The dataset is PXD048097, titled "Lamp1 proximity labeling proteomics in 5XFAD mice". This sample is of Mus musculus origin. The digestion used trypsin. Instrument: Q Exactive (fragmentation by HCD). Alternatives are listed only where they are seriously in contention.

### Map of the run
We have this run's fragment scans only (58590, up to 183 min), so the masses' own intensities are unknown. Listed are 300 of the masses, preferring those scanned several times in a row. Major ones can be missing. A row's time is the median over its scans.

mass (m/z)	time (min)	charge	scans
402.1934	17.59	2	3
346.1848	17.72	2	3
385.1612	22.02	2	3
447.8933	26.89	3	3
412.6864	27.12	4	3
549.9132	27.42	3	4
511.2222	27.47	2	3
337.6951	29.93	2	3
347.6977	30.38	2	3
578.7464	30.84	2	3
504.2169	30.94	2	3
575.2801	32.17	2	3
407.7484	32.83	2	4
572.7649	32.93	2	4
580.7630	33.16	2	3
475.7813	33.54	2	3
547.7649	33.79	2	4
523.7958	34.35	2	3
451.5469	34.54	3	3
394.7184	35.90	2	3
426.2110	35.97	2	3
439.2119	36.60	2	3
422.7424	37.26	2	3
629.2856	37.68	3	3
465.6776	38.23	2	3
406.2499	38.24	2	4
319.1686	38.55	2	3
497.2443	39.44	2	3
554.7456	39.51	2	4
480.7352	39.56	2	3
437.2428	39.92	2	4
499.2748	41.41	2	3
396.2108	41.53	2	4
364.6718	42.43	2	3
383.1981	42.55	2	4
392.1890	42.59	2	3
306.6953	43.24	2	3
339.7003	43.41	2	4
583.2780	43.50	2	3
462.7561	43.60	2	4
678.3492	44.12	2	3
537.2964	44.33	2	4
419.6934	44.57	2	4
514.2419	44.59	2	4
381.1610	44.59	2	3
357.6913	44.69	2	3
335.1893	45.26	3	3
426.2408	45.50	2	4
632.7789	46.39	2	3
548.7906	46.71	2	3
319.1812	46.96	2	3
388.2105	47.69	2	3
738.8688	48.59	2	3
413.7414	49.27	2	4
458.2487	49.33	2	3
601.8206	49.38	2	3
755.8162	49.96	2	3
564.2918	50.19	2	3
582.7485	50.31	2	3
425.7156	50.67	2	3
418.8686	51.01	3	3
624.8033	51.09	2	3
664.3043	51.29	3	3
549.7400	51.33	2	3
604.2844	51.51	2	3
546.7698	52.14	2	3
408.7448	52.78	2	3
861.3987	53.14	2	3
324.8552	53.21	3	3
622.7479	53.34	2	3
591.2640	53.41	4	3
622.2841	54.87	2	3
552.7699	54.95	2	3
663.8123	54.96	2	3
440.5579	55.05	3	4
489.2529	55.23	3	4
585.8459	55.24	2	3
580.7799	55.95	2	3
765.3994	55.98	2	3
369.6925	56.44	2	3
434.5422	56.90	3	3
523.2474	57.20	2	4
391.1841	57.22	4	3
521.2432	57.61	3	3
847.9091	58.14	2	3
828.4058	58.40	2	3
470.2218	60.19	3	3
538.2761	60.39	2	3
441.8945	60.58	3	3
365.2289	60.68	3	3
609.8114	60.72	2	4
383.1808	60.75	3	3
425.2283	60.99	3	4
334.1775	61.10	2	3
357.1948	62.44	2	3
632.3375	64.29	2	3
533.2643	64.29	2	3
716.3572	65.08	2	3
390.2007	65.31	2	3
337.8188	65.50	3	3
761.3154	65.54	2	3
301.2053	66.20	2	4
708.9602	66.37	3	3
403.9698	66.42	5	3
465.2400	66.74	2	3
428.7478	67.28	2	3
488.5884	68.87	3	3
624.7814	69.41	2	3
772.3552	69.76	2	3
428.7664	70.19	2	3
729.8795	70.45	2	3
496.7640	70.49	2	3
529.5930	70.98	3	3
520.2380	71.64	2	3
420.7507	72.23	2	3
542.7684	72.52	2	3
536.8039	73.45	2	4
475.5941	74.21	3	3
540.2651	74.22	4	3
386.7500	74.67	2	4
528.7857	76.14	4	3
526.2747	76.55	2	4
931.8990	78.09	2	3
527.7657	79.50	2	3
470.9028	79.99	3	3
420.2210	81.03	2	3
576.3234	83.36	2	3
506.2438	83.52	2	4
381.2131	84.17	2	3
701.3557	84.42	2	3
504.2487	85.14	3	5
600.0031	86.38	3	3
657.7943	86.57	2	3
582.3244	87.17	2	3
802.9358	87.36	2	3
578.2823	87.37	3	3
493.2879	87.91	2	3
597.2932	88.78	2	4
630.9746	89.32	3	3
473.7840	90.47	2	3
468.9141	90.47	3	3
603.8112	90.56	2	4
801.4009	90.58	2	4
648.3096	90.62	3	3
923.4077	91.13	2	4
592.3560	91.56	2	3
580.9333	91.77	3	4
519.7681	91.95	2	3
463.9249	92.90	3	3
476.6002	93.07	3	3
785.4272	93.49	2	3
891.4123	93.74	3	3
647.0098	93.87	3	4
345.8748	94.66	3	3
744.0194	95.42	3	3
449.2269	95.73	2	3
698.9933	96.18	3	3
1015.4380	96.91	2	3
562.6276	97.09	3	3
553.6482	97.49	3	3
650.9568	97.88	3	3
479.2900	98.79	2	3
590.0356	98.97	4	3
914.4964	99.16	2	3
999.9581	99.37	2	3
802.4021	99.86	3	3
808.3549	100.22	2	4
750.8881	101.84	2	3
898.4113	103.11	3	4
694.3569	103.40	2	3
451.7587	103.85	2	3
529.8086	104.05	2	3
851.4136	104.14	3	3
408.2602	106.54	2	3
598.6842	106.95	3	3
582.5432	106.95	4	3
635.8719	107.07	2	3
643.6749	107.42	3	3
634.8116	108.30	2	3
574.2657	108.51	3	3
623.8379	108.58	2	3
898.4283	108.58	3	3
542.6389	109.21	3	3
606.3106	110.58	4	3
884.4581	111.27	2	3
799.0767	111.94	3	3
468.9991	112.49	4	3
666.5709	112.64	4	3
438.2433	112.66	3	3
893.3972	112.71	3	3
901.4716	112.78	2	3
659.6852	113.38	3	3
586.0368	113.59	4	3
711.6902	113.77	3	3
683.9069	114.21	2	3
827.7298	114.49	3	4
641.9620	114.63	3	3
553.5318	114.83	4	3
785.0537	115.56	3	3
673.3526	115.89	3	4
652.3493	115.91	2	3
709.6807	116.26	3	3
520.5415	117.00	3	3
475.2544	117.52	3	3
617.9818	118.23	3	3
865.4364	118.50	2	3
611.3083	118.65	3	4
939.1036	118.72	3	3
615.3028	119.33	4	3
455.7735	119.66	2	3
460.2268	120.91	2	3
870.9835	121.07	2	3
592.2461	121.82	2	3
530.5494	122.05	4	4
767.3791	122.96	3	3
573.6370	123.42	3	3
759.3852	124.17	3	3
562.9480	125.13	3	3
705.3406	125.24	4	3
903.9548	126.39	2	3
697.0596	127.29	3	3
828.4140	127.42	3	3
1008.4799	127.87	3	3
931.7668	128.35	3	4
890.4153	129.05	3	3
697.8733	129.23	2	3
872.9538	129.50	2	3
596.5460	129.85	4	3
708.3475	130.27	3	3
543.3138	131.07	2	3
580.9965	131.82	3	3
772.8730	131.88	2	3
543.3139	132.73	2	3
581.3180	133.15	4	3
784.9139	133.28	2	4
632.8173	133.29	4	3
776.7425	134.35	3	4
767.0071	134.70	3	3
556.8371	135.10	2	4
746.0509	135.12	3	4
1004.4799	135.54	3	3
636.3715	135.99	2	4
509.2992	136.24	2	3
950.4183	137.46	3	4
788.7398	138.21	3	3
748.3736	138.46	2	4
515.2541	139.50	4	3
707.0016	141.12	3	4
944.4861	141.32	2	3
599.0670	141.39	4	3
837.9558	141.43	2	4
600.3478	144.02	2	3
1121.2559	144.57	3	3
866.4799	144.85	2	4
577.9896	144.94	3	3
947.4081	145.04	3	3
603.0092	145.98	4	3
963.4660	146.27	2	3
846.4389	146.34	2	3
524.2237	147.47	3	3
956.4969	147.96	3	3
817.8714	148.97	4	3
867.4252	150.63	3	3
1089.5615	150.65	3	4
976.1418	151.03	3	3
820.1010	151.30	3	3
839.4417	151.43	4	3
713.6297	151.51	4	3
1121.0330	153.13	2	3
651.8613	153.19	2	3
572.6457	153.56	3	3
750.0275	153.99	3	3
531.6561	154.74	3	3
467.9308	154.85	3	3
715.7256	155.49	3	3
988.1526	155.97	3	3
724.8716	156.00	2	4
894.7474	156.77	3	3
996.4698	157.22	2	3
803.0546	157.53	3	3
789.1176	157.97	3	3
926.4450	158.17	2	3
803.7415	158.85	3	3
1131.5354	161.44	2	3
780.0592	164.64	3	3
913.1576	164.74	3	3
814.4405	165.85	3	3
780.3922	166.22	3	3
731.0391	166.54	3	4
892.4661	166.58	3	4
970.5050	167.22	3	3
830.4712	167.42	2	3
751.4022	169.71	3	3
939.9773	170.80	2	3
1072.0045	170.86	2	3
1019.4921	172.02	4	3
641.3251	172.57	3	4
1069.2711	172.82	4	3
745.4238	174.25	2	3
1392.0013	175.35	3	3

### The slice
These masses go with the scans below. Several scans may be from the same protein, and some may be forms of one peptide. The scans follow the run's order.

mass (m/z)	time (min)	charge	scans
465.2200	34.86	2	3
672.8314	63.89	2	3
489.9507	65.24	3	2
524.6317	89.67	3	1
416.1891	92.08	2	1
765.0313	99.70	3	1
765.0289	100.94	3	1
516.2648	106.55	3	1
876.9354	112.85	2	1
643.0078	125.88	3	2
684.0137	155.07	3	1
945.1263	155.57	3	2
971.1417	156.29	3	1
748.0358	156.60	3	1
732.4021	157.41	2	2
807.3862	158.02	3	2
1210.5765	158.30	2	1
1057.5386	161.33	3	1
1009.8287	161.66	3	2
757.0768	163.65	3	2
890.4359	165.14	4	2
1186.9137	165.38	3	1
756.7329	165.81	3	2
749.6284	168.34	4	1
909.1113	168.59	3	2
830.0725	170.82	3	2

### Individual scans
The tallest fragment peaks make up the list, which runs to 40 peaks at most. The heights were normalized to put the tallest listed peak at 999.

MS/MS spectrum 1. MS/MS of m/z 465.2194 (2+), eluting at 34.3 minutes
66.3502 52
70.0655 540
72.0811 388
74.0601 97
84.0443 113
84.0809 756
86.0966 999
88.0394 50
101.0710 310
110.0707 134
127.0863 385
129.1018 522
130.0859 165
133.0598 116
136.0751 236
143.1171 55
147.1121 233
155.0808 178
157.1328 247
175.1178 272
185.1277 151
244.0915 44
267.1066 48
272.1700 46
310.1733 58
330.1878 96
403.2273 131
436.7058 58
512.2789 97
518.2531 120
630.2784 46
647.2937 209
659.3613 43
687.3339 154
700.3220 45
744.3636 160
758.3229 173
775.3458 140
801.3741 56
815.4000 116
Candidates:
1) GPQEDLDR (99%)
Protein: Malonyl-CoA-acyl carrier protein transacylase, mitochondrial (Mcat, Q8R3F5)
Assignments:
66.3502 52 none
70.0655 540 Imm-P
72.0811 388 none
74.0601 97 none
84.0443 113 Imm-E-H2O
84.0809 756 none
86.0966 999 Imm-L/I
88.0394 50 Imm-D
101.0710 310 Imm-Q
110.0707 134 none
127.0863 385 a_2
129.1018 522 none
130.0859 165 none
133.0598 116 none
136.0751 236 none
143.1171 55 none
147.1121 233 none
155.0808 178 b_2
157.1328 247 none
175.1178 272 y_1
185.1277 151 none
244.0915 44 none
267.1066 48 none
272.1700 46 none
310.1733 58 none
330.1878 96 none
403.2273 131 y_3
436.7058 58 y_7^2
512.2789 97 none
518.2531 120 y_4
630.2784 46 none
647.2937 209 y_5
659.3613 43 none
687.3339 154 none
700.3220 45 none
744.3636 160 none
758.3229 173 y_6-NH3
775.3458 140 y_6
801.3741 56 none
815.4000 116 none

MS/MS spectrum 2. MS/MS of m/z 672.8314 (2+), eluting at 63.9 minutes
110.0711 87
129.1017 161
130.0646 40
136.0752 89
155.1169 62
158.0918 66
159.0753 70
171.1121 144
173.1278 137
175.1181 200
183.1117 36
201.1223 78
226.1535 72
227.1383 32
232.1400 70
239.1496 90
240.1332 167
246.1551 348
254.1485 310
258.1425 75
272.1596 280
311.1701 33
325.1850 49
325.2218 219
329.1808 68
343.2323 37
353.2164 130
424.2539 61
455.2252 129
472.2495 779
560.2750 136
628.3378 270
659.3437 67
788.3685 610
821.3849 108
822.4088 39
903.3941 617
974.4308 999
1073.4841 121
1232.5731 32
Candidates:
1) LGTVADC(+57.02)GVPEAR (99%)
Protein: Succinate-semialdehyde dehydrogenase, mitochondrial (Aldh5a1, Q8BWF0)
Assignments:
110.0711 87 none
129.1017 161 none
130.0646 40 none
136.0752 89 none
155.1169 62 none
158.0918 66 y_1-NH3
159.0753 70 GT internal
171.1121 144 b_2
173.1278 137 TV-CO internal
175.1181 200 y_1
183.1117 36 TV-H2O internal
201.1223 78 TV internal
226.1535 72 none
227.1383 32 none
232.1400 70 none
239.1496 90 none
240.1332 167 GTV-H2O internal
246.1551 348 y_2
254.1485 310 b_3-H2O
258.1425 75 GTV internal
272.1596 280 b_3
311.1701 33 none
325.1850 49 none
325.2218 219 none
329.1808 68 GTVA internal
343.2323 37 none
353.2164 130 b_4-H2O
424.2539 61 b_5-H2O
455.2252 129 y_4-NH3
472.2495 779 y_4
560.2750 136 none
628.3378 270 y_6
659.3437 67 none
788.3685 610 y_7
821.3849 108 none
822.4088 39 none
903.3941 617 y_8
974.4308 999 y_9
1073.4841 121 none
1232.5731 32 none

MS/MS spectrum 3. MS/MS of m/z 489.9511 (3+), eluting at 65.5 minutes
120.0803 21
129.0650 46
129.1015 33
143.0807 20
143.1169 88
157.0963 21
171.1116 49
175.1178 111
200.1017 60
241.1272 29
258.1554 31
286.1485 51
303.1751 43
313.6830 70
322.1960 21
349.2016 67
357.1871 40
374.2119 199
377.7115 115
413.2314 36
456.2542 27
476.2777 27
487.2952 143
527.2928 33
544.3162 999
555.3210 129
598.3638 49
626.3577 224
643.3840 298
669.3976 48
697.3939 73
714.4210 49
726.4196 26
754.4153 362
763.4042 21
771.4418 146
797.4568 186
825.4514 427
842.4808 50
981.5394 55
Candidates:
1) TRPTVAAGAVGLAQR (99%)
Protein: Medium-chain specific acyl-CoA dehydrogenase, mitochondrial (Acadm, P45952)
Assignments:
120.0803 21 none
129.0650 46 AG internal
129.1015 33 VG-CO internal
143.0807 20 AA internal
143.1169 88 VA-CO internal
157.0963 21 VG internal
171.1116 49 VA internal
175.1178 111 y_1
200.1017 60 AQ internal
241.1272 29 b_2-NH3
258.1554 31 b_2
286.1485 51 y_2-NH3
303.1751 43 y_2
313.6830 70 b_6^2
322.1960 21 y_6^2
349.2016 67 b_7^2
357.1871 40 y_3-NH3
374.2119 199 y_3
377.7115 115 b_8^2
413.2314 36 b_9^2
456.2542 27 b_4
476.2777 27 none
487.2952 143 y_4
527.2928 33 y_5-NH3
544.3162 999 y_5
555.3210 129 b_5
598.3638 49 a_6
626.3577 224 b_6
643.3840 298 y_6
669.3976 48 a_7
697.3939 73 b_7
714.4210 49 y_7
726.4196 26 a_8
754.4153 362 b_8
763.4042 21 none
771.4418 146 y_8
797.4568 186 a_9
825.4514 427 b_9
842.4808 50 y_9
981.5394 55 b_11

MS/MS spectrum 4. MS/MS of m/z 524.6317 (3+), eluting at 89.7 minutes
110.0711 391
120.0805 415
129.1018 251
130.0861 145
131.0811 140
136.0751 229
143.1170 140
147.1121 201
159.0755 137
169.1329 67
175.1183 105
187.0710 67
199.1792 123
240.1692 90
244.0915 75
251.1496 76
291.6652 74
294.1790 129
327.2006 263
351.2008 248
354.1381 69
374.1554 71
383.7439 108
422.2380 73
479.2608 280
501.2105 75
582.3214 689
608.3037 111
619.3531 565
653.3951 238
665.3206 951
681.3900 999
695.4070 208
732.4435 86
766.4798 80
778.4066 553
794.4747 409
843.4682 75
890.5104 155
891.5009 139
Candidates:
1) VPK(+14.02)ENVLIGEGAGFK (70%)
2) VPKE(+14.02)NVLIGEGAGFK (15%)
Localization is not certain.
Protein: Medium-chain specific acyl-CoA dehydrogenase, mitochondrial (Acadm, P45952)
Assignments (best match):
110.0711 391 none
120.0805 415 Imm-F
129.1018 251 y_1-H2O
130.0861 145 y_1-NH3
131.0811 140 none
136.0751 229 none
143.1170 140 none
147.1121 201 y_1
159.0755 137 GE-CO internal
169.1329 67 a_2
175.1183 105 none
187.0710 67 GE internal
199.1792 123 none
240.1692 90 PK(+14.02) internal
244.0915 75 EN internal
251.1496 76 none
291.6652 74 b_5^2
294.1790 129 y_2
327.2006 263 NVL internal
351.2008 248 y_3
354.1381 69 none
374.1554 71 none
383.7439 108 none
422.2380 73 y_4
479.2608 280 y_5
501.2105 75 none
582.3214 689 b_5
608.3037 111 y_6
619.3531 565 none
653.3951 238 a_6
665.3206 951 y_7
681.3900 999 b_6
695.4070 208 PK(+14.02)ENVL internal
732.4435 86 none
766.4798 80 a_7
778.4066 553 y_8
794.4747 409 b_7
843.4682 75 none
890.5104 155 none
891.5009 139 none

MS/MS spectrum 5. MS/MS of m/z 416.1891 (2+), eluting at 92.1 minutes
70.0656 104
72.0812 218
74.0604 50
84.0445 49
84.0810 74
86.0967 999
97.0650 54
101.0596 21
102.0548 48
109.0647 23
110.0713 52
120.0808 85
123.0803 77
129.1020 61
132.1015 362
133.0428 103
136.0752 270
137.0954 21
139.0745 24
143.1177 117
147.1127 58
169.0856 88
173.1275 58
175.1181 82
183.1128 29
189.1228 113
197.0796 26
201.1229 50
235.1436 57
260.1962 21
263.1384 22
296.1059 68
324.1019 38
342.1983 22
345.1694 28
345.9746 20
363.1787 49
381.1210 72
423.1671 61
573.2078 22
Candidates:
1) YVC(+57.02)YGGL (75%)
Protein: Succinate-semialdehyde dehydrogenase, mitochondrial (Aldh5a1, Q8BWF0), if the peptide is right
Assignments:
70.0656 104 none
72.0812 218 Imm-V
74.0604 50 none
84.0445 49 none
84.0810 74 none
86.0967 999 Imm-L/I
97.0650 54 none
101.0596 21 none
102.0548 48 none
109.0647 23 none
110.0713 52 none
120.0808 85 none
123.0803 77 none
129.1020 61 none
132.1015 362 y_1
133.0428 103 Imm-C(cam)
136.0752 270 Imm-Y
137.0954 21 none
139.0745 24 none
143.1177 117 none
147.1127 58 none
169.0856 88 none
173.1275 58 none
175.1181 82 none
183.1128 29 none
189.1228 113 y_2
197.0796 26 none
201.1229 50 none
235.1436 57 a_2
260.1962 21 none
263.1384 22 b_2
296.1059 68 C(+57.02)Y-CO internal
324.1019 38 C(+57.02)Y internal
342.1983 22 none
345.1694 28 none
345.9746 20 none
363.1787 49 none
381.1210 72 C(+57.02)YG internal
423.1671 61 b_3
573.2078 22 none

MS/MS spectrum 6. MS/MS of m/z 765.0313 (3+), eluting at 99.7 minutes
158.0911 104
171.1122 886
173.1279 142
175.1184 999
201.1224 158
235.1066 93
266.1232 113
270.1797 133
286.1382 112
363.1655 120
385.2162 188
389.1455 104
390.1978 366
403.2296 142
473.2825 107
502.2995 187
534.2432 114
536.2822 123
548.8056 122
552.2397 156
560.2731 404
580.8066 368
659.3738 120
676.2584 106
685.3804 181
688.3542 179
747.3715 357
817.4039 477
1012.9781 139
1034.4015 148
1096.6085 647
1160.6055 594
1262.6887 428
Candidates:
1) AEAM(+15.99)QEASEAVPSGM(+15.99)LSVLGQR (90%)
Protein: Malonyl-CoA-acyl carrier protein transacylase, mitochondrial (Mcat, Q8R3F5)
Assignments:
158.0911 104 y_1-NH3
171.1122 886 none
173.1279 142 none
175.1184 999 y_1
201.1224 158 none
235.1066 93 none
266.1232 113 none
270.1797 133 VLG internal
286.1382 112 none
363.1655 120 none
385.2162 188 none
389.1455 104 PSGM(+15.99) internal
390.1978 366 none
403.2296 142 none
473.2825 107 y_4
502.2995 187 none
534.2432 114 none
536.2822 123 none
548.8056 122 y_11-CH4SO^2
552.2397 156 none
560.2731 404 none
580.8066 368 y_11^2
659.3738 120 none
676.2584 106 b_6
685.3804 181 none
688.3542 179 none
747.3715 357 none
817.4039 477 none
1012.9781 139 none
1034.4015 148 b_10
1096.6085 647 y_11-CH4SO
1160.6055 594 y_11
1262.6887 428 none

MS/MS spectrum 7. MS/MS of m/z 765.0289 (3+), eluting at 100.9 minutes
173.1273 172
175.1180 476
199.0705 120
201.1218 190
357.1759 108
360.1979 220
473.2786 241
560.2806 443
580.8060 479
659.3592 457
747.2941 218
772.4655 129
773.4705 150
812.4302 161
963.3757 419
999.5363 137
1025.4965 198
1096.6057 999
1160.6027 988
The same precursor as scan 6. Recurring here: that scan's y_1, y_4, y_11 and y_11^2.
Candidates:
1) AEAM(+15.99)QEASEAVPSGM(+15.99)LSVLGQR (90%)
Protein: Malonyl-CoA-acyl carrier protein transacylase, mitochondrial (Mcat, Q8R3F5)
Assignments:
173.1273 172 LS-CO internal
175.1180 476 y_1
199.0705 120 none
201.1218 190 LS internal
357.1759 108 none
360.1979 220 y_3
473.2786 241 y_4
560.2806 443 none
580.8060 479 y_11^2
659.3592 457 none
747.2941 218 b_7
772.4655 129 y_7
773.4705 150 none
812.4302 161 none
963.3757 419 b_9
999.5363 137 none
1025.4965 198 none
1096.6057 999 y_11-CH4SO
1160.6027 988 y_11

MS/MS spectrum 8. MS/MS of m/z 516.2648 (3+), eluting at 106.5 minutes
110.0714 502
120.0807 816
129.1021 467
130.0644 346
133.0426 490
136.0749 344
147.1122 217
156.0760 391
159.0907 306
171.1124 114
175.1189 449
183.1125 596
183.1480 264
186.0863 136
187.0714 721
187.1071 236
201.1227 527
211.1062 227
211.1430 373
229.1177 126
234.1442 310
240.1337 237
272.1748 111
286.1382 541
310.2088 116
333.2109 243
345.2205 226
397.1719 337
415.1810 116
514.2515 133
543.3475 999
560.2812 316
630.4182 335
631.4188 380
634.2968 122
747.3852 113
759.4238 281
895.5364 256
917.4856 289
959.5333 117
Candidates:
1) EVGEVLC(+57.02)TDPLVSK with an M+1 precursor (99%)
Protein: Succinate-semialdehyde dehydrogenase, mitochondrial (Aldh5a1, Q8BWF0)
Assignments:
110.0714 502 none
120.0807 816 none
129.1021 467 y_1-H2O
130.0644 346 none
133.0426 490 Imm-C(cam)
136.0749 344 none
147.1122 217 y_1
156.0760 391 none
159.0907 306 none
171.1124 114 none
175.1189 449 none
183.1125 596 none
183.1480 264 none
186.0863 136 none
187.0714 721 none
187.1071 236 none
201.1227 527 a_2
211.1062 227 b_2-H2O
211.1430 373 none
229.1177 126 b_2
234.1442 310 y_2
240.1337 237 none
272.1748 111 y_5^2
286.1382 541 b_3
310.2088 116 PLV internal
333.2109 243 y_3
345.2205 226 none
397.1719 337 b_4-H2O
415.1810 116 b_4
514.2515 133 b_5
543.3475 999 y_5
560.2812 316 none
630.4182 335 none
631.4188 380 none
634.2968 122 none
747.3852 113 none
759.4238 281 y_7
895.5364 256 none
917.4856 289 none
959.5333 117 none

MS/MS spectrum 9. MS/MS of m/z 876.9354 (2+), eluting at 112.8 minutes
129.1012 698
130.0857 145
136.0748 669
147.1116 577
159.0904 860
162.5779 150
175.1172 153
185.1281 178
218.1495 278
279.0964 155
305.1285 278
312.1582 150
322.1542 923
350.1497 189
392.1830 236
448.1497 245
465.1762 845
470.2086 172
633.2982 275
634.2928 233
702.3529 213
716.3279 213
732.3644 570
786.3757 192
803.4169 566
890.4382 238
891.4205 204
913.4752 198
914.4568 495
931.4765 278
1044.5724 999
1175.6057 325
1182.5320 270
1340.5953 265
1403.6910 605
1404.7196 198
Candidates:
1) WYDLMIQNKDDLAK (99%)
Protein: Succinate-semialdehyde dehydrogenase, mitochondrial (Aldh5a1, Q8BWF0)
Assignments:
129.1012 698 y_1-H2O
130.0857 145 y_1-NH3
136.0748 669 Imm-Y
147.1116 577 y_1
159.0904 860 Imm-W
162.5779 150 none
175.1172 153 none
185.1281 178 LA internal
218.1495 278 y_2
279.0964 155 YD internal
305.1285 278 none
312.1582 150 none
322.1542 923 a_2
350.1497 189 b_2
392.1830 236 YDL internal
448.1497 245 none
465.1762 845 b_3
470.2086 172 none
633.2982 275 none
634.2928 233 none
702.3529 213 y_12^2
716.3279 213 none
732.3644 570 none
786.3757 192 none
803.4169 566 y_7
890.4382 238 none
891.4205 204 none
913.4752 198 y_8-H2O
914.4568 495 y_8-NH3
931.4765 278 y_8
1044.5724 999 y_9
1175.6057 325 y_10
1182.5320 270 none
1340.5953 265 none
1403.6910 605 none
1404.7196 198 none

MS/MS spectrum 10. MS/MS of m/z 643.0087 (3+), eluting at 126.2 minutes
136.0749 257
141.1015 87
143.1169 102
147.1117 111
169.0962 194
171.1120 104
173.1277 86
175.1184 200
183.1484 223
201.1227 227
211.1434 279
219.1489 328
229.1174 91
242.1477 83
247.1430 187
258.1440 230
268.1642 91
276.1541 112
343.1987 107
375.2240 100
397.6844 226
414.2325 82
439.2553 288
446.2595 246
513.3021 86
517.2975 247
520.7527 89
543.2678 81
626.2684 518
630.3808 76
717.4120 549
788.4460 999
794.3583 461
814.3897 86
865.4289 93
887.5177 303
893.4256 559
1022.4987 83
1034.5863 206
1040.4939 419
Candidates:
1) TVHC(+57.02)QPAVFVASLAAVEK (99%)
Protein: Malonyl-CoA-acyl carrier protein transacylase, mitochondrial (Mcat, Q8R3F5)
Assignments:
136.0749 257 none
141.1015 87 PA-CO internal
143.1169 102 AV-CO internal
147.1117 111 y_1
169.0962 194 PA internal
171.1120 104 AV internal
173.1277 86 a_2
175.1184 200 none
183.1484 223 none
201.1227 227 b_2
211.1434 279 none
219.1489 328 VF-CO internal
229.1174 91 VE internal
242.1477 83 AAV internal
247.1430 187 VF internal
258.1440 230 y_2-H2O
268.1642 91 PAV internal
276.1541 112 y_2
343.1987 107 ASLA internal
375.2240 100 y_3
397.6844 226 b_7^2
414.2325 82 none
439.2553 288 none
446.2595 246 y_4
513.3021 86 none
517.2975 247 y_5
520.7527 89 b_9^2
543.2678 81 none
626.2684 518 b_5
630.3808 76 y_6
717.4120 549 y_7
788.4460 999 y_8
794.3583 461 b_7
814.3897 86 none
865.4289 93 a_8
887.5177 303 y_9
893.4256 559 b_8
1022.4987 83 none
1034.5863 206 y_10
1040.4939 419 b_9

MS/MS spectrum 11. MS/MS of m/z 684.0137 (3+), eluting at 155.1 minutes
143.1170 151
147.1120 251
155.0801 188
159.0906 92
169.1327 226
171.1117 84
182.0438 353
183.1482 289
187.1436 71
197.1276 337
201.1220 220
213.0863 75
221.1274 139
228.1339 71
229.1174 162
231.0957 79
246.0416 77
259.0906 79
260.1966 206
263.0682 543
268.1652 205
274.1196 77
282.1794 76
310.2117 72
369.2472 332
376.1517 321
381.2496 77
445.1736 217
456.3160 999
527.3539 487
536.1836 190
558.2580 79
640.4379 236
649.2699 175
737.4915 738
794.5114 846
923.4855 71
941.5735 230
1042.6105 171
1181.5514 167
Candidates:
1) DM(+15.99)LC(+57.02)ITEETFGPLAPVIK (99%)
Protein: Succinate-semialdehyde dehydrogenase, mitochondrial (Aldh5a1, Q8BWF0)
Assignments:
143.1170 151 none
147.1120 251 y_1
155.0801 188 GP internal
159.0906 92 none
169.1327 226 PV-CO internal
171.1117 84 none
182.0438 353 none
183.1482 289 none
187.1436 71 none
197.1276 337 PV internal
201.1220 220 none
213.0863 75 TE-H2O internal
221.1274 139 none
228.1339 71 none
229.1174 162 none
231.0957 79 TE internal
246.0416 77 none
259.0906 79 EE internal
260.1966 206 y_2
263.0682 543 b_2
268.1652 205 GPL internal
274.1196 77 LC(+57.02) internal
282.1794 76 PLA internal
310.2117 72 PVI internal
369.2472 332 y_7^2
376.1517 321 b_3
381.2496 77 LAPV internal
445.1736 217 none
456.3160 999 y_4
527.3539 487 y_5
536.1836 190 b_4
558.2580 79 none
640.4379 236 y_6
649.2699 175 b_5
737.4915 738 y_7
794.5114 846 y_8
923.4855 71 none
941.5735 230 y_9
1042.6105 171 none
1181.5514 167 none

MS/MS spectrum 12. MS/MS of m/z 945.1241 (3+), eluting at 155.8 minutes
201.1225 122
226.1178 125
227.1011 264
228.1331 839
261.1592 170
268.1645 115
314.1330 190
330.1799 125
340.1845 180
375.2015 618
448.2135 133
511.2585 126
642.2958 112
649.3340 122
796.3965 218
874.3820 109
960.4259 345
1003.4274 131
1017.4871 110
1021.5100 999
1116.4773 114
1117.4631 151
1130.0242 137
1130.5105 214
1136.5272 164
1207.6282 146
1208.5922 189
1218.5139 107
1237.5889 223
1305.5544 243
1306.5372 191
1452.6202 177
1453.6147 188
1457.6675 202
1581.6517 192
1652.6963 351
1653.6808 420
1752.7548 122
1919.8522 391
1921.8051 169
Candidates:
1) LNFLSPELPAVAEFSTNETMGHSADR (99%)
Protein: Trifunctional enzyme subunit beta, mitochondrial (Hadhb, Q99JY0)
Assignments:
201.1225 122 LS internal
226.1178 125 none
227.1011 264 PE internal
228.1331 839 b_2
261.1592 170 FL internal
268.1645 115 PAV internal
314.1330 190 SPE internal
330.1799 125 none
340.1845 180 PEL internal
375.2015 618 b_3
448.2135 133 y_4
511.2585 126 none
642.2958 112 y_6
649.3340 122 none
796.3965 218 none
874.3820 109 y_8
960.4259 345 y_18^2
1003.4274 131 y_9
1017.4871 110 none
1021.5100 999 none
1116.4773 114 none
1117.4631 151 y_10
1130.0242 137 y_21^2
1130.5105 214 none
1136.5272 164 none
1207.6282 146 none
1208.5922 189 none
1218.5139 107 y_11
1237.5889 223 none
1305.5544 243 y_12
1306.5372 191 none
1452.6202 177 y_13
1453.6147 188 y_13 iso1
1457.6675 202 none
1581.6517 192 y_14
1652.6963 351 y_15
1653.6808 420 none
1752.7548 122 none
1919.8522 391 y_18
1921.8051 169 none

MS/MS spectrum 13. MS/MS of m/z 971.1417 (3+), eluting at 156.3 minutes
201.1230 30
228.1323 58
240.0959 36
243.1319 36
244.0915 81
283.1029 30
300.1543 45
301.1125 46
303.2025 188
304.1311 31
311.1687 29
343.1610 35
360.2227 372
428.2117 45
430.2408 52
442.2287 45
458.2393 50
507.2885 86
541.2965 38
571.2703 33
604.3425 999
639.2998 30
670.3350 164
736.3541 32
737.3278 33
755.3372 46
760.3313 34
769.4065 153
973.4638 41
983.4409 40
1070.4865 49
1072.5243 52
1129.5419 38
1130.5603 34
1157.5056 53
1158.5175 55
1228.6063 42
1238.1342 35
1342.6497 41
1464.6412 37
Candidates:
1) VAEQLEVGM(+15.99)VGVNEGLISSVEC(+47.98)PFGGVK (90%)
Protein: Succinate-semialdehyde dehydrogenase, mitochondrial (Aldh5a1, Q8BWF0)
Assignments:
201.1230 30 IS internal
228.1323 58 none
240.0959 36 none
243.1319 36 LE internal
244.0915 81 NE internal
283.1029 30 NEG-H2O internal
300.1543 45 b_3
301.1125 46 NEG internal
303.2025 188 y_3
304.1311 31 VGM(+15.99) internal
311.1687 29 none
343.1610 35 VNE internal
360.2227 372 y_4
428.2117 45 b_4
430.2408 52 none
442.2287 45 AEQL internal
458.2393 50 PFGGV internal
507.2885 86 y_5
541.2965 38 b_5
571.2703 33 none
604.3425 999 y_6
639.2998 30 none
670.3350 164 b_6
736.3541 32 none
737.3278 33 none
755.3372 46 y_7
760.3313 34 none
769.4065 153 b_7
973.4638 41 b_9
983.4409 40 y_9
1070.4865 49 y_10
1072.5243 52 b_10
1129.5419 38 b_11
1130.5603 34 none
1157.5056 53 y_11
1158.5175 55 y_11 iso1
1228.6063 42 b_12
1238.1342 35 none
1342.6497 41 b_13
1464.6412 37 none

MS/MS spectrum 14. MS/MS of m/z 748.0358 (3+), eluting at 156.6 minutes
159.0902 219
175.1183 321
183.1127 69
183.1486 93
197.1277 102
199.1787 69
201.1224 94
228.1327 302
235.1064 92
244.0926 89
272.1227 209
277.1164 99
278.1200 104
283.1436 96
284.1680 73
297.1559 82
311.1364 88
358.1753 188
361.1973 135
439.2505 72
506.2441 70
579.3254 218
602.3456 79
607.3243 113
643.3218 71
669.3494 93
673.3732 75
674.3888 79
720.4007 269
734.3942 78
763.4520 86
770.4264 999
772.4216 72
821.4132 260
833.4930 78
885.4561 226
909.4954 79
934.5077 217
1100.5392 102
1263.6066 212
Candidates:
1) AAEVGLAGYFYSQDPAQIWR (99%)
Protein: Succinate-semialdehyde dehydrogenase, mitochondrial (Aldh5a1, Q8BWF0)
Assignments:
159.0902 219 Imm-W
175.1183 321 y_1
183.1127 69 none
183.1486 93 none
197.1277 102 none
199.1787 69 none
201.1224 94 none
228.1327 302 none
235.1064 92 none
244.0926 89 QD internal
272.1227 209 b_3
277.1164 99 none
278.1200 104 none
283.1436 96 YF-CO internal
284.1680 73 none
297.1559 82 PAQ internal
311.1364 88 YF internal
358.1753 188 none
361.1973 135 y_2
439.2505 72 none
506.2441 70 none
579.3254 218 none
602.3456 79 y_4
607.3243 113 none
643.3218 71 none
669.3494 93 b_8
673.3732 75 y_5
674.3888 79 none
720.4007 269 none
734.3942 78 none
763.4520 86 none
770.4264 999 y_6
772.4216 72 none
821.4132 260 none
833.4930 78 none
885.4561 226 y_7
909.4954 79 none
934.5077 217 none
1100.5392 102 y_9
1263.6066 212 y_10

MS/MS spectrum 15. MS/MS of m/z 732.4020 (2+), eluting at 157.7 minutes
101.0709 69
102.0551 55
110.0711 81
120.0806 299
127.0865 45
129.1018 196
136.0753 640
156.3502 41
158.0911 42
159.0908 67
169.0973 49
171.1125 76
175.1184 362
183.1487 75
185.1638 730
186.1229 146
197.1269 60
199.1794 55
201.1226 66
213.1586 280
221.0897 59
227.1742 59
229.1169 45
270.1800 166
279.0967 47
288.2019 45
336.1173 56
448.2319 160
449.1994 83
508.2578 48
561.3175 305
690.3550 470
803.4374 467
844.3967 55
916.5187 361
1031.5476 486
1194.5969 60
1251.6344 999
Candidates:
1) VLGYDLLELC(+57.02)LR (99%)
Protein: Malonyl-CoA-acyl carrier protein transacylase, mitochondrial (Mcat, Q8R3F5)
Assignments:
101.0709 69 none
102.0551 55 Imm-E
110.0711 81 none
120.0806 299 none
127.0865 45 none
129.1018 196 none
136.0753 640 Imm-Y
156.3502 41 none
158.0911 42 y_1-NH3
159.0908 67 none
169.0973 49 none
171.1125 76 LG internal
175.1184 362 y_1
183.1487 75 none
185.1638 730 a_2
186.1229 146 none
197.1269 60 none
199.1794 55 LL-CO internal
201.1226 66 DL-CO internal
213.1586 280 b_2
221.0897 59 GY internal
227.1742 59 LL internal
229.1169 45 DL internal
270.1800 166 b_3
279.0967 47 YD internal
288.2019 45 y_2
336.1173 56 GYD internal
448.2319 160 y_3
449.1994 83 LGYD internal
508.2578 48 none
561.3175 305 y_4
690.3550 470 y_5
803.4374 467 y_6
844.3967 55 none
916.5187 361 y_7
1031.5476 486 y_8
1194.5969 60 y_9
1251.6344 999 y_10

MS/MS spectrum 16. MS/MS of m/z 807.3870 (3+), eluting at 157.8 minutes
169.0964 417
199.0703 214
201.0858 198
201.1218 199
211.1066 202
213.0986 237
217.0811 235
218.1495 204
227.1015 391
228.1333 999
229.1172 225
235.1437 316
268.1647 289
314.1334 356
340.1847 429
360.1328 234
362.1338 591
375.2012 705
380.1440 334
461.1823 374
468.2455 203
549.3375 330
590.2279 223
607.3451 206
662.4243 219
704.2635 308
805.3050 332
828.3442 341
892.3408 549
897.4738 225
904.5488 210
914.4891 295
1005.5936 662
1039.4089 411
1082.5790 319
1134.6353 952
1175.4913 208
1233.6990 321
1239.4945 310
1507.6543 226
Relative to scan 12, the neutral mass is about 413.21 Da lighter. Recurring here: scan 12's b_2 and b_3. Moved by the same mass: that scan's y_8 to 461.1823 (y_4 here), y_9 to 590.2279 (y_5 here), y_10 to 704.2635 (y_6 here), y_11 to 805.3050 (y_7 here), y_12 to 892.3408 (y_8 here).
Candidates:
1) LNFLSPELPAVAEFSTNETM(+15.99)GH (99%)
Protein: Trifunctional enzyme subunit beta, mitochondrial (Hadhb, Q99JY0)
Assignments:
169.0964 417 PA internal
199.0703 214 none
201.0858 198 AE internal
201.1218 199 LS internal
211.1066 202 b_2-NH3
213.0986 237 y_2
217.0811 235 none
218.1495 204 none
227.1015 391 PE internal
228.1333 999 b_2
229.1172 225 none
235.1437 316 none
268.1647 289 PAV internal
314.1334 356 SPE internal
340.1847 429 PEL internal
360.1328 234 y_3
362.1338 591 none
375.2012 705 b_3
380.1440 334 none
461.1823 374 y_4
468.2455 203 PAVAE internal
549.3375 330 none
590.2279 223 y_5
607.3451 206 PELPAV internal
662.4243 219 none
704.2635 308 y_6
805.3050 332 y_7
828.3442 341 y_8-CH4SO
892.3408 549 y_8
897.4738 225 b_8-NH3
904.5488 210 none
914.4891 295 b_8
1005.5936 662 none
1039.4089 411 y_9
1082.5790 319 b_10
1134.6353 952 none
1175.4913 208 y_11-CH4SO
1233.6990 321 none
1239.4945 310 y_11
1507.6543 226 none

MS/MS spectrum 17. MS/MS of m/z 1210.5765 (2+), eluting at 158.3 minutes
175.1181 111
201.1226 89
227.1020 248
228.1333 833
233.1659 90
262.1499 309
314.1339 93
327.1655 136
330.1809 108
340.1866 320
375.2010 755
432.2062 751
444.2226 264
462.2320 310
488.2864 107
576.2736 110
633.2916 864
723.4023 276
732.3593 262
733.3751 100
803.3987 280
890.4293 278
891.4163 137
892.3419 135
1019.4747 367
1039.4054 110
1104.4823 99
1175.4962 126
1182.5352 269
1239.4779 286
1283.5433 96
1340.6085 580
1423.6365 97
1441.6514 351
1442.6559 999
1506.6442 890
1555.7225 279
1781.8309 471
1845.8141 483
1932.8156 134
The same neutral mass as scan 16, in a different charge state. Shared peaks include that scan's b_2, b_3, y_8, y_9 and y_11.
Candidates:
1) LNFLSPELPAVAEFSTNETM(+15.99)GH (90%)
Protein: Trifunctional enzyme subunit beta, mitochondrial (Hadhb, Q99JY0)
Assignments:
175.1181 111 none
201.1226 89 none
227.1020 248 none
228.1333 833 b_2
233.1659 90 none
262.1499 309 none
314.1339 93 SPE internal
327.1655 136 none
330.1809 108 none
340.1866 320 PEL internal
375.2010 755 b_3
432.2062 751 none
444.2226 264 none
462.2320 310 NFLS internal
488.2864 107 b_4
576.2736 110 none
633.2916 864 none
723.4023 276 none
732.3593 262 none
733.3751 100 none
803.3987 280 none
890.4293 278 none
891.4163 137 none
892.3419 135 y_8
1019.4747 367 none
1039.4054 110 y_9
1104.4823 99 none
1175.4962 126 y_11-CH4SO
1182.5352 269 none
1239.4779 286 y_11
1283.5433 96 none
1340.6085 580 none
1423.6365 97 none
1441.6514 351 none
1442.6559 999 y_14-CH4SO
1506.6442 890 y_14
1555.7225 279 y_15-CH4SO
1781.8309 471 y_17-CH4SO
1845.8141 483 y_17
1932.8156 134 none

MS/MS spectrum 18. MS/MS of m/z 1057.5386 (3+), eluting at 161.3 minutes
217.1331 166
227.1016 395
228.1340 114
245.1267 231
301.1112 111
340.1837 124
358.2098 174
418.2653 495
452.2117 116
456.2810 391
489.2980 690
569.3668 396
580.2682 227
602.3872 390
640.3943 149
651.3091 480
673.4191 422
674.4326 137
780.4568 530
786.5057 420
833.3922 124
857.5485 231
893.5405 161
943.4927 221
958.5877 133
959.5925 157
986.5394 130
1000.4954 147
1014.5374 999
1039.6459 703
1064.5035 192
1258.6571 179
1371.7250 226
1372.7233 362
Candidates:
1) RVSMELGGLAPFIVFDSANVDQAVAGAM(+15.99)ASK with an M+3 precursor (90%)
Protein: Succinate-semialdehyde dehydrogenase, mitochondrial (Aldh5a1, Q8BWF0)
Assignments:
217.1331 166 none
227.1016 395 none
228.1340 114 LGG internal
245.1267 231 none
301.1112 111 none
340.1837 124 none
358.2098 174 PFI internal
418.2653 495 none
452.2117 116 y_4
456.2810 391 none
489.2980 690 none
569.3668 396 none
580.2682 227 y_6
602.3872 390 none
640.3943 149 none
651.3091 480 y_7
673.4191 422 none
674.4326 137 none
780.4568 530 none
786.5057 420 none
833.3922 124 none
857.5485 231 none
893.5405 161 none
943.4927 221 b_9
958.5877 133 none
959.5925 157 none
986.5394 130 a_10
1000.4954 147 y_11-CH4SO
1014.5374 999 b_10
1039.6459 703 none
1064.5035 192 y_11
1258.6571 179 b_12
1371.7250 226 b_13
1372.7233 362 b_13 iso1

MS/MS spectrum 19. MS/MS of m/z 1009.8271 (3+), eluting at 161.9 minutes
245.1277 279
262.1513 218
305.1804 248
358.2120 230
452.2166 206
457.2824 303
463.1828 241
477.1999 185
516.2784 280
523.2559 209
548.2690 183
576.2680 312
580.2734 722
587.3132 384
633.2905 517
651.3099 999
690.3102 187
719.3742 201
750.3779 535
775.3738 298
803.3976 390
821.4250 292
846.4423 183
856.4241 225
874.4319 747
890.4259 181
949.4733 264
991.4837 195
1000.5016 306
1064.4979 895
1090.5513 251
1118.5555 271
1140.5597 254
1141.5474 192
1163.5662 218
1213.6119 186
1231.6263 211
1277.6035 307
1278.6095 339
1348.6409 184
Candidates:
1) VSM(+15.99)ELGGLAPFIVFDSANVDQAVAGAM(+15.99)ASK (99%)
Protein: Succinate-semialdehyde dehydrogenase, mitochondrial (Aldh5a1, Q8BWF0)
Assignments:
245.1277 279 PF internal
262.1513 218 none
305.1804 248 y_3
358.2120 230 PFI internal
452.2166 206 y_4
457.2824 303 PFIV internal
463.1828 241 b_4
477.1999 185 SM(+15.99)EL internal
516.2784 280 y_6-CH4SO
523.2559 209 y_5
548.2690 183 a_5
576.2680 312 b_5
580.2734 722 y_6
587.3132 384 y_7-CH4SO
633.2905 517 b_6
651.3099 999 y_7
690.3102 187 b_7
719.3742 201 PFIVFD internal
750.3779 535 y_8
775.3738 298 none
803.3976 390 b_8
821.4250 292 y_9
846.4423 183 none
856.4241 225 b_9-H2O
874.4319 747 b_9
890.4259 181 none
949.4733 264 y_10
991.4837 195 none
1000.5016 306 y_11-CH4SO
1064.4979 895 y_11
1090.5513 251 a_11
1118.5555 271 b_11
1140.5597 254 none
1141.5474 192 none
1163.5662 218 y_12
1213.6119 186 b_12-H2O
1231.6263 211 b_12
1277.6035 307 y_13
1278.6095 339 y_13 iso1
1348.6409 184 y_14

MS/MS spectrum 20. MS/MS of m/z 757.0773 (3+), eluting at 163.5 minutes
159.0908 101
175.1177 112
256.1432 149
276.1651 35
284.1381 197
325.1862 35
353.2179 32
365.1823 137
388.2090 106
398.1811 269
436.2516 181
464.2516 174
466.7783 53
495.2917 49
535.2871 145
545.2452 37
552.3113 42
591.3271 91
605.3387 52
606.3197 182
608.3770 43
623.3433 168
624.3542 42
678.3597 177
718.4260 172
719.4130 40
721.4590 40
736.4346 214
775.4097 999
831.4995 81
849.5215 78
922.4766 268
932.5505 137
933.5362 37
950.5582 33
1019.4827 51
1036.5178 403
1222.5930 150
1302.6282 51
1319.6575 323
Candidates:
1) QPVGVAAIITPWNFPSAMITR (99%)
Protein: Succinate-semialdehyde dehydrogenase, mitochondrial (Aldh5a1, Q8BWF0)
Assignments:
159.0908 101 Imm-W
175.1177 112 y_1
256.1432 149 PW-CO internal
276.1651 35 y_2
284.1381 197 PW internal
325.1862 35 b_3
353.2179 32 PVGV internal
365.1823 137 b_4-NH3
388.2090 106 y_7^2
398.1811 269 PWN internal
436.2516 181 none
464.2516 174 b_5-NH3
466.7783 53 none
495.2917 49 PVGVAA internal
535.2871 145 b_6-NH3
545.2452 37 PWNF internal
552.3113 42 b_6
591.3271 91 y_5
605.3387 52 b_7-H2O
606.3197 182 b_7-NH3
608.3770 43 none
623.3433 168 b_7
624.3542 42 none
678.3597 177 y_6
718.4260 172 b_8-H2O
719.4130 40 b_8-NH3
721.4590 40 none
736.4346 214 b_8
775.4097 999 y_7
831.4995 81 b_9-H2O
849.5215 78 b_9
922.4766 268 y_8
932.5505 137 b_10-H2O
933.5362 37 b_10-NH3
950.5582 33 b_10
1019.4827 51 y_9-NH3
1036.5178 403 y_9
1222.5930 150 y_10
1302.6282 51 y_11-NH3
1319.6575 323 y_11

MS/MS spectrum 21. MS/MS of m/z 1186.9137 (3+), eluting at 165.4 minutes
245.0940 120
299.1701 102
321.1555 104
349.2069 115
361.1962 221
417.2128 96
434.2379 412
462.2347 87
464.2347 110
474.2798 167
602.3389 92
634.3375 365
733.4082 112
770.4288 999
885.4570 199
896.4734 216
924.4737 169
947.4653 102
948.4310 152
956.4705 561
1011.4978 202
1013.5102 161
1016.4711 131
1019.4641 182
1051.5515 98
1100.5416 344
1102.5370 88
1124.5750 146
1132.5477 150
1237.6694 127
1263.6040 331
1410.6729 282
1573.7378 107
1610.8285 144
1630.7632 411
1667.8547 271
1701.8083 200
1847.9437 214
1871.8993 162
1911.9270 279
Against scan 14, this peptide measures about 1316.63 Da heavier. Recurring here: scan 14's y_2, y_4, y_6, y_7, y_9 and y_10.
Candidates:
1) FDKEEEAVAIANAAEVGLAGYFYSQDPAQIWR (99%)
Protein: Succinate-semialdehyde dehydrogenase, mitochondrial (Aldh5a1, Q8BWF0)
Assignments:
245.0940 120 b_2-H2O
299.1701 102 IAN internal
321.1555 104 none
349.2069 115 none
361.1962 221 y_2
417.2128 96 none
434.2379 412 none
462.2347 87 none
464.2347 110 none
474.2798 167 y_3
602.3389 92 y_4
634.3375 365 none
733.4082 112 none
770.4288 999 y_6
885.4570 199 y_7
896.4734 216 none
924.4737 169 none
947.4653 102 none
948.4310 152 b_8
956.4705 561 b_19-NH3^2
1011.4978 202 none
1013.5102 161 y_8
1016.4711 131 none
1019.4641 182 b_9
1051.5515 98 none
1100.5416 344 y_9
1102.5370 88 none
1124.5750 146 none
1132.5477 150 b_10
1237.6694 127 none
1263.6040 331 y_10
1410.6729 282 y_11
1573.7378 107 y_12
1610.8285 144 none
1630.7632 411 y_13
1667.8547 271 none
1701.8083 200 y_14
1847.9437 214 none
1871.8993 162 y_16
1911.9270 279 b_19-NH3

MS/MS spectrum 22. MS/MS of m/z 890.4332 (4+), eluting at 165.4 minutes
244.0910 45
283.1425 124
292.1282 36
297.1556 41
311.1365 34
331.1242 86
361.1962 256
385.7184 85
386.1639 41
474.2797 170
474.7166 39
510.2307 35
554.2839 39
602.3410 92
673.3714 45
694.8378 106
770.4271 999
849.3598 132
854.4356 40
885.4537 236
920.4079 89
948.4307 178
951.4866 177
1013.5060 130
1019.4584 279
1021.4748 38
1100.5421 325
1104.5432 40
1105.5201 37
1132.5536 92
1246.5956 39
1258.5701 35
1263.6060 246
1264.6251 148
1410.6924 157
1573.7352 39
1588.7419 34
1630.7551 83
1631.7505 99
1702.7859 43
Same neutral mass as scan 21, at another charge and at about the same time. The peaks in common include that scan's y_4, y_6, y_7, y_8, y_9, y_10, y_12 and y_13.
Candidates:
1) FDKEEEAVAIANAAEVGLAGYFYSQDPAQIWR (99%)
Protein: Succinate-semialdehyde dehydrogenase, mitochondrial (Aldh5a1, Q8BWF0)
Assignments:
244.0910 45 QD internal
283.1425 124 YF-CO internal
292.1282 36 AGY internal
297.1556 41 PAQ internal
311.1365 34 YF internal
331.1242 86 SQD internal
361.1962 256 y_2
385.7184 85 y_6^2
386.1639 41 NAAE internal
474.2797 170 y_3
474.7166 39 b_8^2
510.2307 35 b_9^2
554.2839 39 none
602.3410 92 y_4
673.3714 45 y_5
694.8378 106 b_13^2
770.4271 999 y_6
849.3598 132 b_7
854.4356 40 none
885.4537 236 y_7
920.4079 89 none
948.4307 178 b_8
951.4866 177 none
1013.5060 130 y_8
1019.4584 279 b_9
1021.4748 38 none
1100.5421 325 y_9
1104.5432 40 none
1105.5201 37 none
1132.5536 92 b_10
1246.5956 39 none
1258.5701 35 none
1263.6060 246 y_10
1264.6251 148 none
1410.6924 157 none
1573.7352 39 y_12
1588.7419 34 b_15
1630.7551 83 y_13
1631.7505 99 y_13 iso1
1702.7859 43 none

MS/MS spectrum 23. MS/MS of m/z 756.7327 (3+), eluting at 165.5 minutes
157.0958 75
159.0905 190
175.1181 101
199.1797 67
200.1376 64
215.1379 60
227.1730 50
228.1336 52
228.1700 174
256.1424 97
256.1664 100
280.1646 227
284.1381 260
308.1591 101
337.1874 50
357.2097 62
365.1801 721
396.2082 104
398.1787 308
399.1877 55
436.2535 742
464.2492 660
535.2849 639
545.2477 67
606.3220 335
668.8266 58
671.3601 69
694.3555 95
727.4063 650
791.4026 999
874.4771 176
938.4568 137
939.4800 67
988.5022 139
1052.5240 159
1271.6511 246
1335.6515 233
Candidates:
1) (-17.03)-QPVGVAAIITPWNFPSAM(+15.99)ITR (99%)
Protein: Succinate-semialdehyde dehydrogenase, mitochondrial (Aldh5a1, Q8BWF0)
Assignments:
157.0958 75 VG internal
159.0905 190 Imm-W
175.1181 101 y_1
199.1797 67 II-CO internal
200.1376 64 none
215.1379 60 IT internal
227.1730 50 II internal
228.1336 52 GVA internal
228.1700 174 none
256.1424 97 PW-CO internal
256.1664 100 VGV internal
280.1646 227 a_3
284.1381 260 PW internal
308.1591 101 b_3
337.1874 50 a_4
357.2097 62 none
365.1801 721 b_4
396.2082 104 y_7^2
398.1787 308 PWN internal
399.1877 55 none
436.2535 742 a_5
464.2492 660 b_5
535.2849 639 b_6
545.2477 67 PWNF internal
606.3220 335 b_7
668.8266 58 none
671.3601 69 none
694.3555 95 y_6
727.4063 650 y_7-CH4SO
791.4026 999 y_7
874.4771 176 y_8-CH4SO
938.4568 137 none
939.4800 67 none
988.5022 139 none
1052.5240 159 y_9
1271.6511 246 y_11-CH4SO
1335.6515 233 y_11

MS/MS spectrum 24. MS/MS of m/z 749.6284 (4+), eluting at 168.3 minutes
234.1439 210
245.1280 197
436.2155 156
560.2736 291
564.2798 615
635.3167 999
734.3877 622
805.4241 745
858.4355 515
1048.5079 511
Candidates:
1) VSMELGGLAPFIVFDSANVDQAVAGAMASK (90%)
Protein: Succinate-semialdehyde dehydrogenase, mitochondrial (Aldh5a1, Q8BWF0)
Assignments:
234.1439 210 y_2
245.1280 197 y_5-H2O^2
436.2155 156 none
560.2736 291 b_5
564.2798 615 y_6
635.3167 999 y_7
734.3877 622 y_8
805.4241 745 y_9
858.4355 515 b_9
1048.5079 511 y_11

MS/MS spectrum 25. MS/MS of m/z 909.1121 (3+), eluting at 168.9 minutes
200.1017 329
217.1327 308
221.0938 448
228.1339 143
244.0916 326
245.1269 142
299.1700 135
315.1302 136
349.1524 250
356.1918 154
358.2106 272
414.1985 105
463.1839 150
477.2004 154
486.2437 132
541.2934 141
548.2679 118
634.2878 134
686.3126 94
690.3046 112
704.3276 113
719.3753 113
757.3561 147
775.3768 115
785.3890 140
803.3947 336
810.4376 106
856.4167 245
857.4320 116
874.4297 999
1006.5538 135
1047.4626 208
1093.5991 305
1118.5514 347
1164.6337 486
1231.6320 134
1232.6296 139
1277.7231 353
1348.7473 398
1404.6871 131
Compared with scan 19, this peptide measures about 302.14 Da lighter. Recurring here: that scan's b_4, b_7, b_8, b_9, b_11 and b_12.
Candidates:
1) VSM(+15.99)ELGGLAPFIVFDSANVDQAVAGAM (90%)
Protein: Succinate-semialdehyde dehydrogenase, mitochondrial (Aldh5a1, Q8BWF0)
Assignments:
200.1017 329 AGA internal
217.1327 308 none
221.0938 448 y_2
228.1339 143 LGG internal
244.0916 326 none
245.1269 142 none
299.1700 135 QAV internal
315.1302 136 DQA internal
349.1524 250 y_4
356.1918 154 none
358.2106 272 PFI internal
414.1985 105 VDQA internal
463.1839 150 b_4
477.2004 154 SM(+15.99)EL internal
486.2437 132 none
541.2934 141 none
548.2679 118 none
634.2878 134 none
686.3126 94 none
690.3046 112 b_7
704.3276 113 none
719.3753 113 PFIVFD internal
757.3561 147 none
775.3768 115 none
785.3890 140 b_8-H2O
803.3947 336 b_8
810.4376 106 none
856.4167 245 b_9-H2O
857.4320 116 none
874.4297 999 b_9
1006.5538 135 none
1047.4626 208 none
1093.5991 305 none
1118.5514 347 b_11
1164.6337 486 none
1231.6320 134 b_12
1232.6296 139 b_12 iso1
1277.7231 353 none
1348.7473 398 none
1404.6871 131 none

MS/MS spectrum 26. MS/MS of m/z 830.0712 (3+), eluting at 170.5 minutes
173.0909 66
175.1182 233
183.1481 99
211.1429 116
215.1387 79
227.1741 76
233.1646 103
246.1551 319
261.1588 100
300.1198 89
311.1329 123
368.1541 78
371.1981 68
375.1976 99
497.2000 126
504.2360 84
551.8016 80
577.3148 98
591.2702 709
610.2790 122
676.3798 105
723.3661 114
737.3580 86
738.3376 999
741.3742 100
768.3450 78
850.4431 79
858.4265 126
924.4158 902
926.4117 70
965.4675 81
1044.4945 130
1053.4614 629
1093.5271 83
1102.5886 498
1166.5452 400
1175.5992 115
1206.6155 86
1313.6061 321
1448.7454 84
Candidates:
1) EAQGEILYSALFLEWFSEEAR (99%)
Protein: Succinate-semialdehyde dehydrogenase, mitochondrial (Aldh5a1, Q8BWF0)
Assignments:
173.0909 66 a_2
175.1182 233 y_1
183.1481 99 none
211.1429 116 none
215.1387 79 none
227.1741 76 IL internal
233.1646 103 LF-CO internal
246.1551 319 y_2
261.1588 100 LF internal
300.1198 89 none
311.1329 123 b_3-H2O
368.1541 78 b_4-H2O
371.1981 68 none
375.1976 99 y_3
497.2000 126 b_5-H2O
504.2360 84 y_4
551.8016 80 none
577.3148 98 none
591.2702 709 y_5
610.2790 122 b_6-H2O
676.3798 105 none
723.3661 114 b_7-H2O
737.3580 86 none
738.3376 999 y_6
741.3742 100 b_7
768.3450 78 none
850.4431 79 none
858.4265 126 none
924.4158 902 y_7
926.4117 70 none
965.4675 81 none
1044.4945 130 b_10-H2O
1053.4614 629 y_8
1093.5271 83 none
1102.5886 498 none
1166.5452 400 y_9
1175.5992 115 b_11
1206.6155 86 none
1313.6061 321 y_10
1448.7454 84 none

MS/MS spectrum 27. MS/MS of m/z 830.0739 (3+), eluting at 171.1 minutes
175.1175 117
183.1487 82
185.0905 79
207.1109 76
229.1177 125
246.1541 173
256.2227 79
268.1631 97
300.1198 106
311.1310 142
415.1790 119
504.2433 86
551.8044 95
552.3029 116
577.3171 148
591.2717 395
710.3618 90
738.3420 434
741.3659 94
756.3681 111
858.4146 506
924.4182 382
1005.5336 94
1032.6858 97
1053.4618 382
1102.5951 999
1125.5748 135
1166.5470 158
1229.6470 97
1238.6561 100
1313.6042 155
The same precursor as scan 26. Shared peaks include scan 26's y_2, y_4, y_5, y_6, y_7, y_8, y_9 and y_10.
Candidates:
1) EAQGEILYSALFLEWFSEEAR (99%)
Protein: Succinate-semialdehyde dehydrogenase, mitochondrial (Aldh5a1, Q8BWF0)
Assignments:
175.1175 117 y_1
183.1487 82 none
185.0905 79 none
207.1109 76 none
229.1177 125 none
246.1541 173 y_2
256.2227 79 none
268.1631 97 none
300.1198 106 none
311.1310 142 b_3-H2O
415.1790 119 none
504.2433 86 y_4
551.8044 95 none
552.3029 116 none
577.3171 148 none
591.2717 395 y_5
710.3618 90 none
738.3420 434 y_6
741.3659 94 b_7
756.3681 111 none
858.4146 506 none
924.4182 382 y_7
1005.5336 94 none
1032.6858 97 none
1053.4618 382 y_8
1102.5951 999 none
1125.5748 135 none
1166.5470 158 y_9
1229.6470 97 none
1238.6561 100 none
1313.6042 155 y_10

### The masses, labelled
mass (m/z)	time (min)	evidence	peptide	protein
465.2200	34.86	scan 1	GPQEDLDR	Mcat
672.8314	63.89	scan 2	LGTVADC(+57.02)GVPEAR	Aldh5a1
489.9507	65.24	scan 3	TRPTVAAGAVGLAQR	Acadm
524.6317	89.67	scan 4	VPK(+14.02)ENVLIGEGAGFK (site uncertain)	Acadm
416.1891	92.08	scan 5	YVC(+57.02)YGGL (uncertain)	Aldh5a1, if the peptide is right
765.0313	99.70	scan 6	AEAM(+15.99)QEASEAVPSGM(+15.99)LSVLGQR	Mcat
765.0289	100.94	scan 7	AEAM(+15.99)QEASEAVPSGM(+15.99)LSVLGQR	Mcat
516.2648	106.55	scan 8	EVGEVLC(+57.02)TDPLVSK with an M+1 precursor	Aldh5a1
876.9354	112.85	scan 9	WYDLMIQNKDDLAK	Aldh5a1
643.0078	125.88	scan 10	TVHC(+57.02)QPAVFVASLAAVEK	Mcat
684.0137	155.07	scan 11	DM(+15.99)LC(+57.02)ITEETFGPLAPVIK	Aldh5a1
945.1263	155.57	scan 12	LNFLSPELPAVAEFSTNETMGHSADR	Hadhb
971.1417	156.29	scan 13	VAEQLEVGM(+15.99)VGVNEGLISSVEC(+47.98)PFGGVK	Aldh5a1
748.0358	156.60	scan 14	AAEVGLAGYFYSQDPAQIWR	Aldh5a1
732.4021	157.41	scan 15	VLGYDLLELC(+57.02)LR	Mcat
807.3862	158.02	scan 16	LNFLSPELPAVAEFSTNETM(+15.99)GH	Hadhb
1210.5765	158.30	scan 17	LNFLSPELPAVAEFSTNETM(+15.99)GH	Hadhb
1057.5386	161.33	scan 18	RVSMELGGLAPFIVFDSANVDQAVAGAM(+15.99)ASK with an M+3 precursor	Aldh5a1
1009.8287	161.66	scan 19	VSM(+15.99)ELGGLAPFIVFDSANVDQAVAGAM(+15.99)ASK	Aldh5a1
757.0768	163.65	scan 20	QPVGVAAIITPWNFPSAMITR	Aldh5a1
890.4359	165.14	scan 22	FDKEEEAVAIANAAEVGLAGYFYSQDPAQIWR	Aldh5a1
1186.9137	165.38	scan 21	FDKEEEAVAIANAAEVGLAGYFYSQDPAQIWR	Aldh5a1
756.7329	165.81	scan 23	(-17.03)-QPVGVAAIITPWNFPSAM(+15.99)ITR	Aldh5a1
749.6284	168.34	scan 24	VSMELGGLAPFIVFDSANVDQAVAGAMASK	Aldh5a1
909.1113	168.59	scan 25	VSM(+15.99)ELGGLAPFIVFDSANVDQAVAGAM	Aldh5a1
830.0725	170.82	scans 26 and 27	EAQGEILYSALFLEWFSEEAR	Aldh5a1

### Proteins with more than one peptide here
- Scans 1, 6, 7, 10 and 15: 4 peptides of Malonyl-CoA-acyl carrier protein transacylase, mitochondrial (Mcat, Q8R3F5). These scans cover residues 95-132 and 177-198 of its 381 residues.
- Scans 2, 8, 9, 11, 13, 14, 18, 19, 20, 21, 22, 23, 24, 25, 26 and 27: 12 peptides of Succinate-semialdehyde dehydrogenase, mitochondrial (Aldh5a1, Q8BWF0). These scans cover residues 75-87, 115-128, 140-160, 181-201, 254-267, 290-320 and 419-496 of its 523 residues. Scan 5 may belong here too.
- Scans 3 and 4: 2 peptides of Medium-chain specific acyl-CoA dehydrogenase, mitochondrial (Acadm, P45952). These scans cover residues 257-271 and 280-294 of its 421 residues.
- Scans 12, 16 and 17: 2 peptides of Trifunctional enzyme subunit beta, mitochondrial (Hadhb, Q99JY0). These scans cover residues 205-230 of its 475 residues.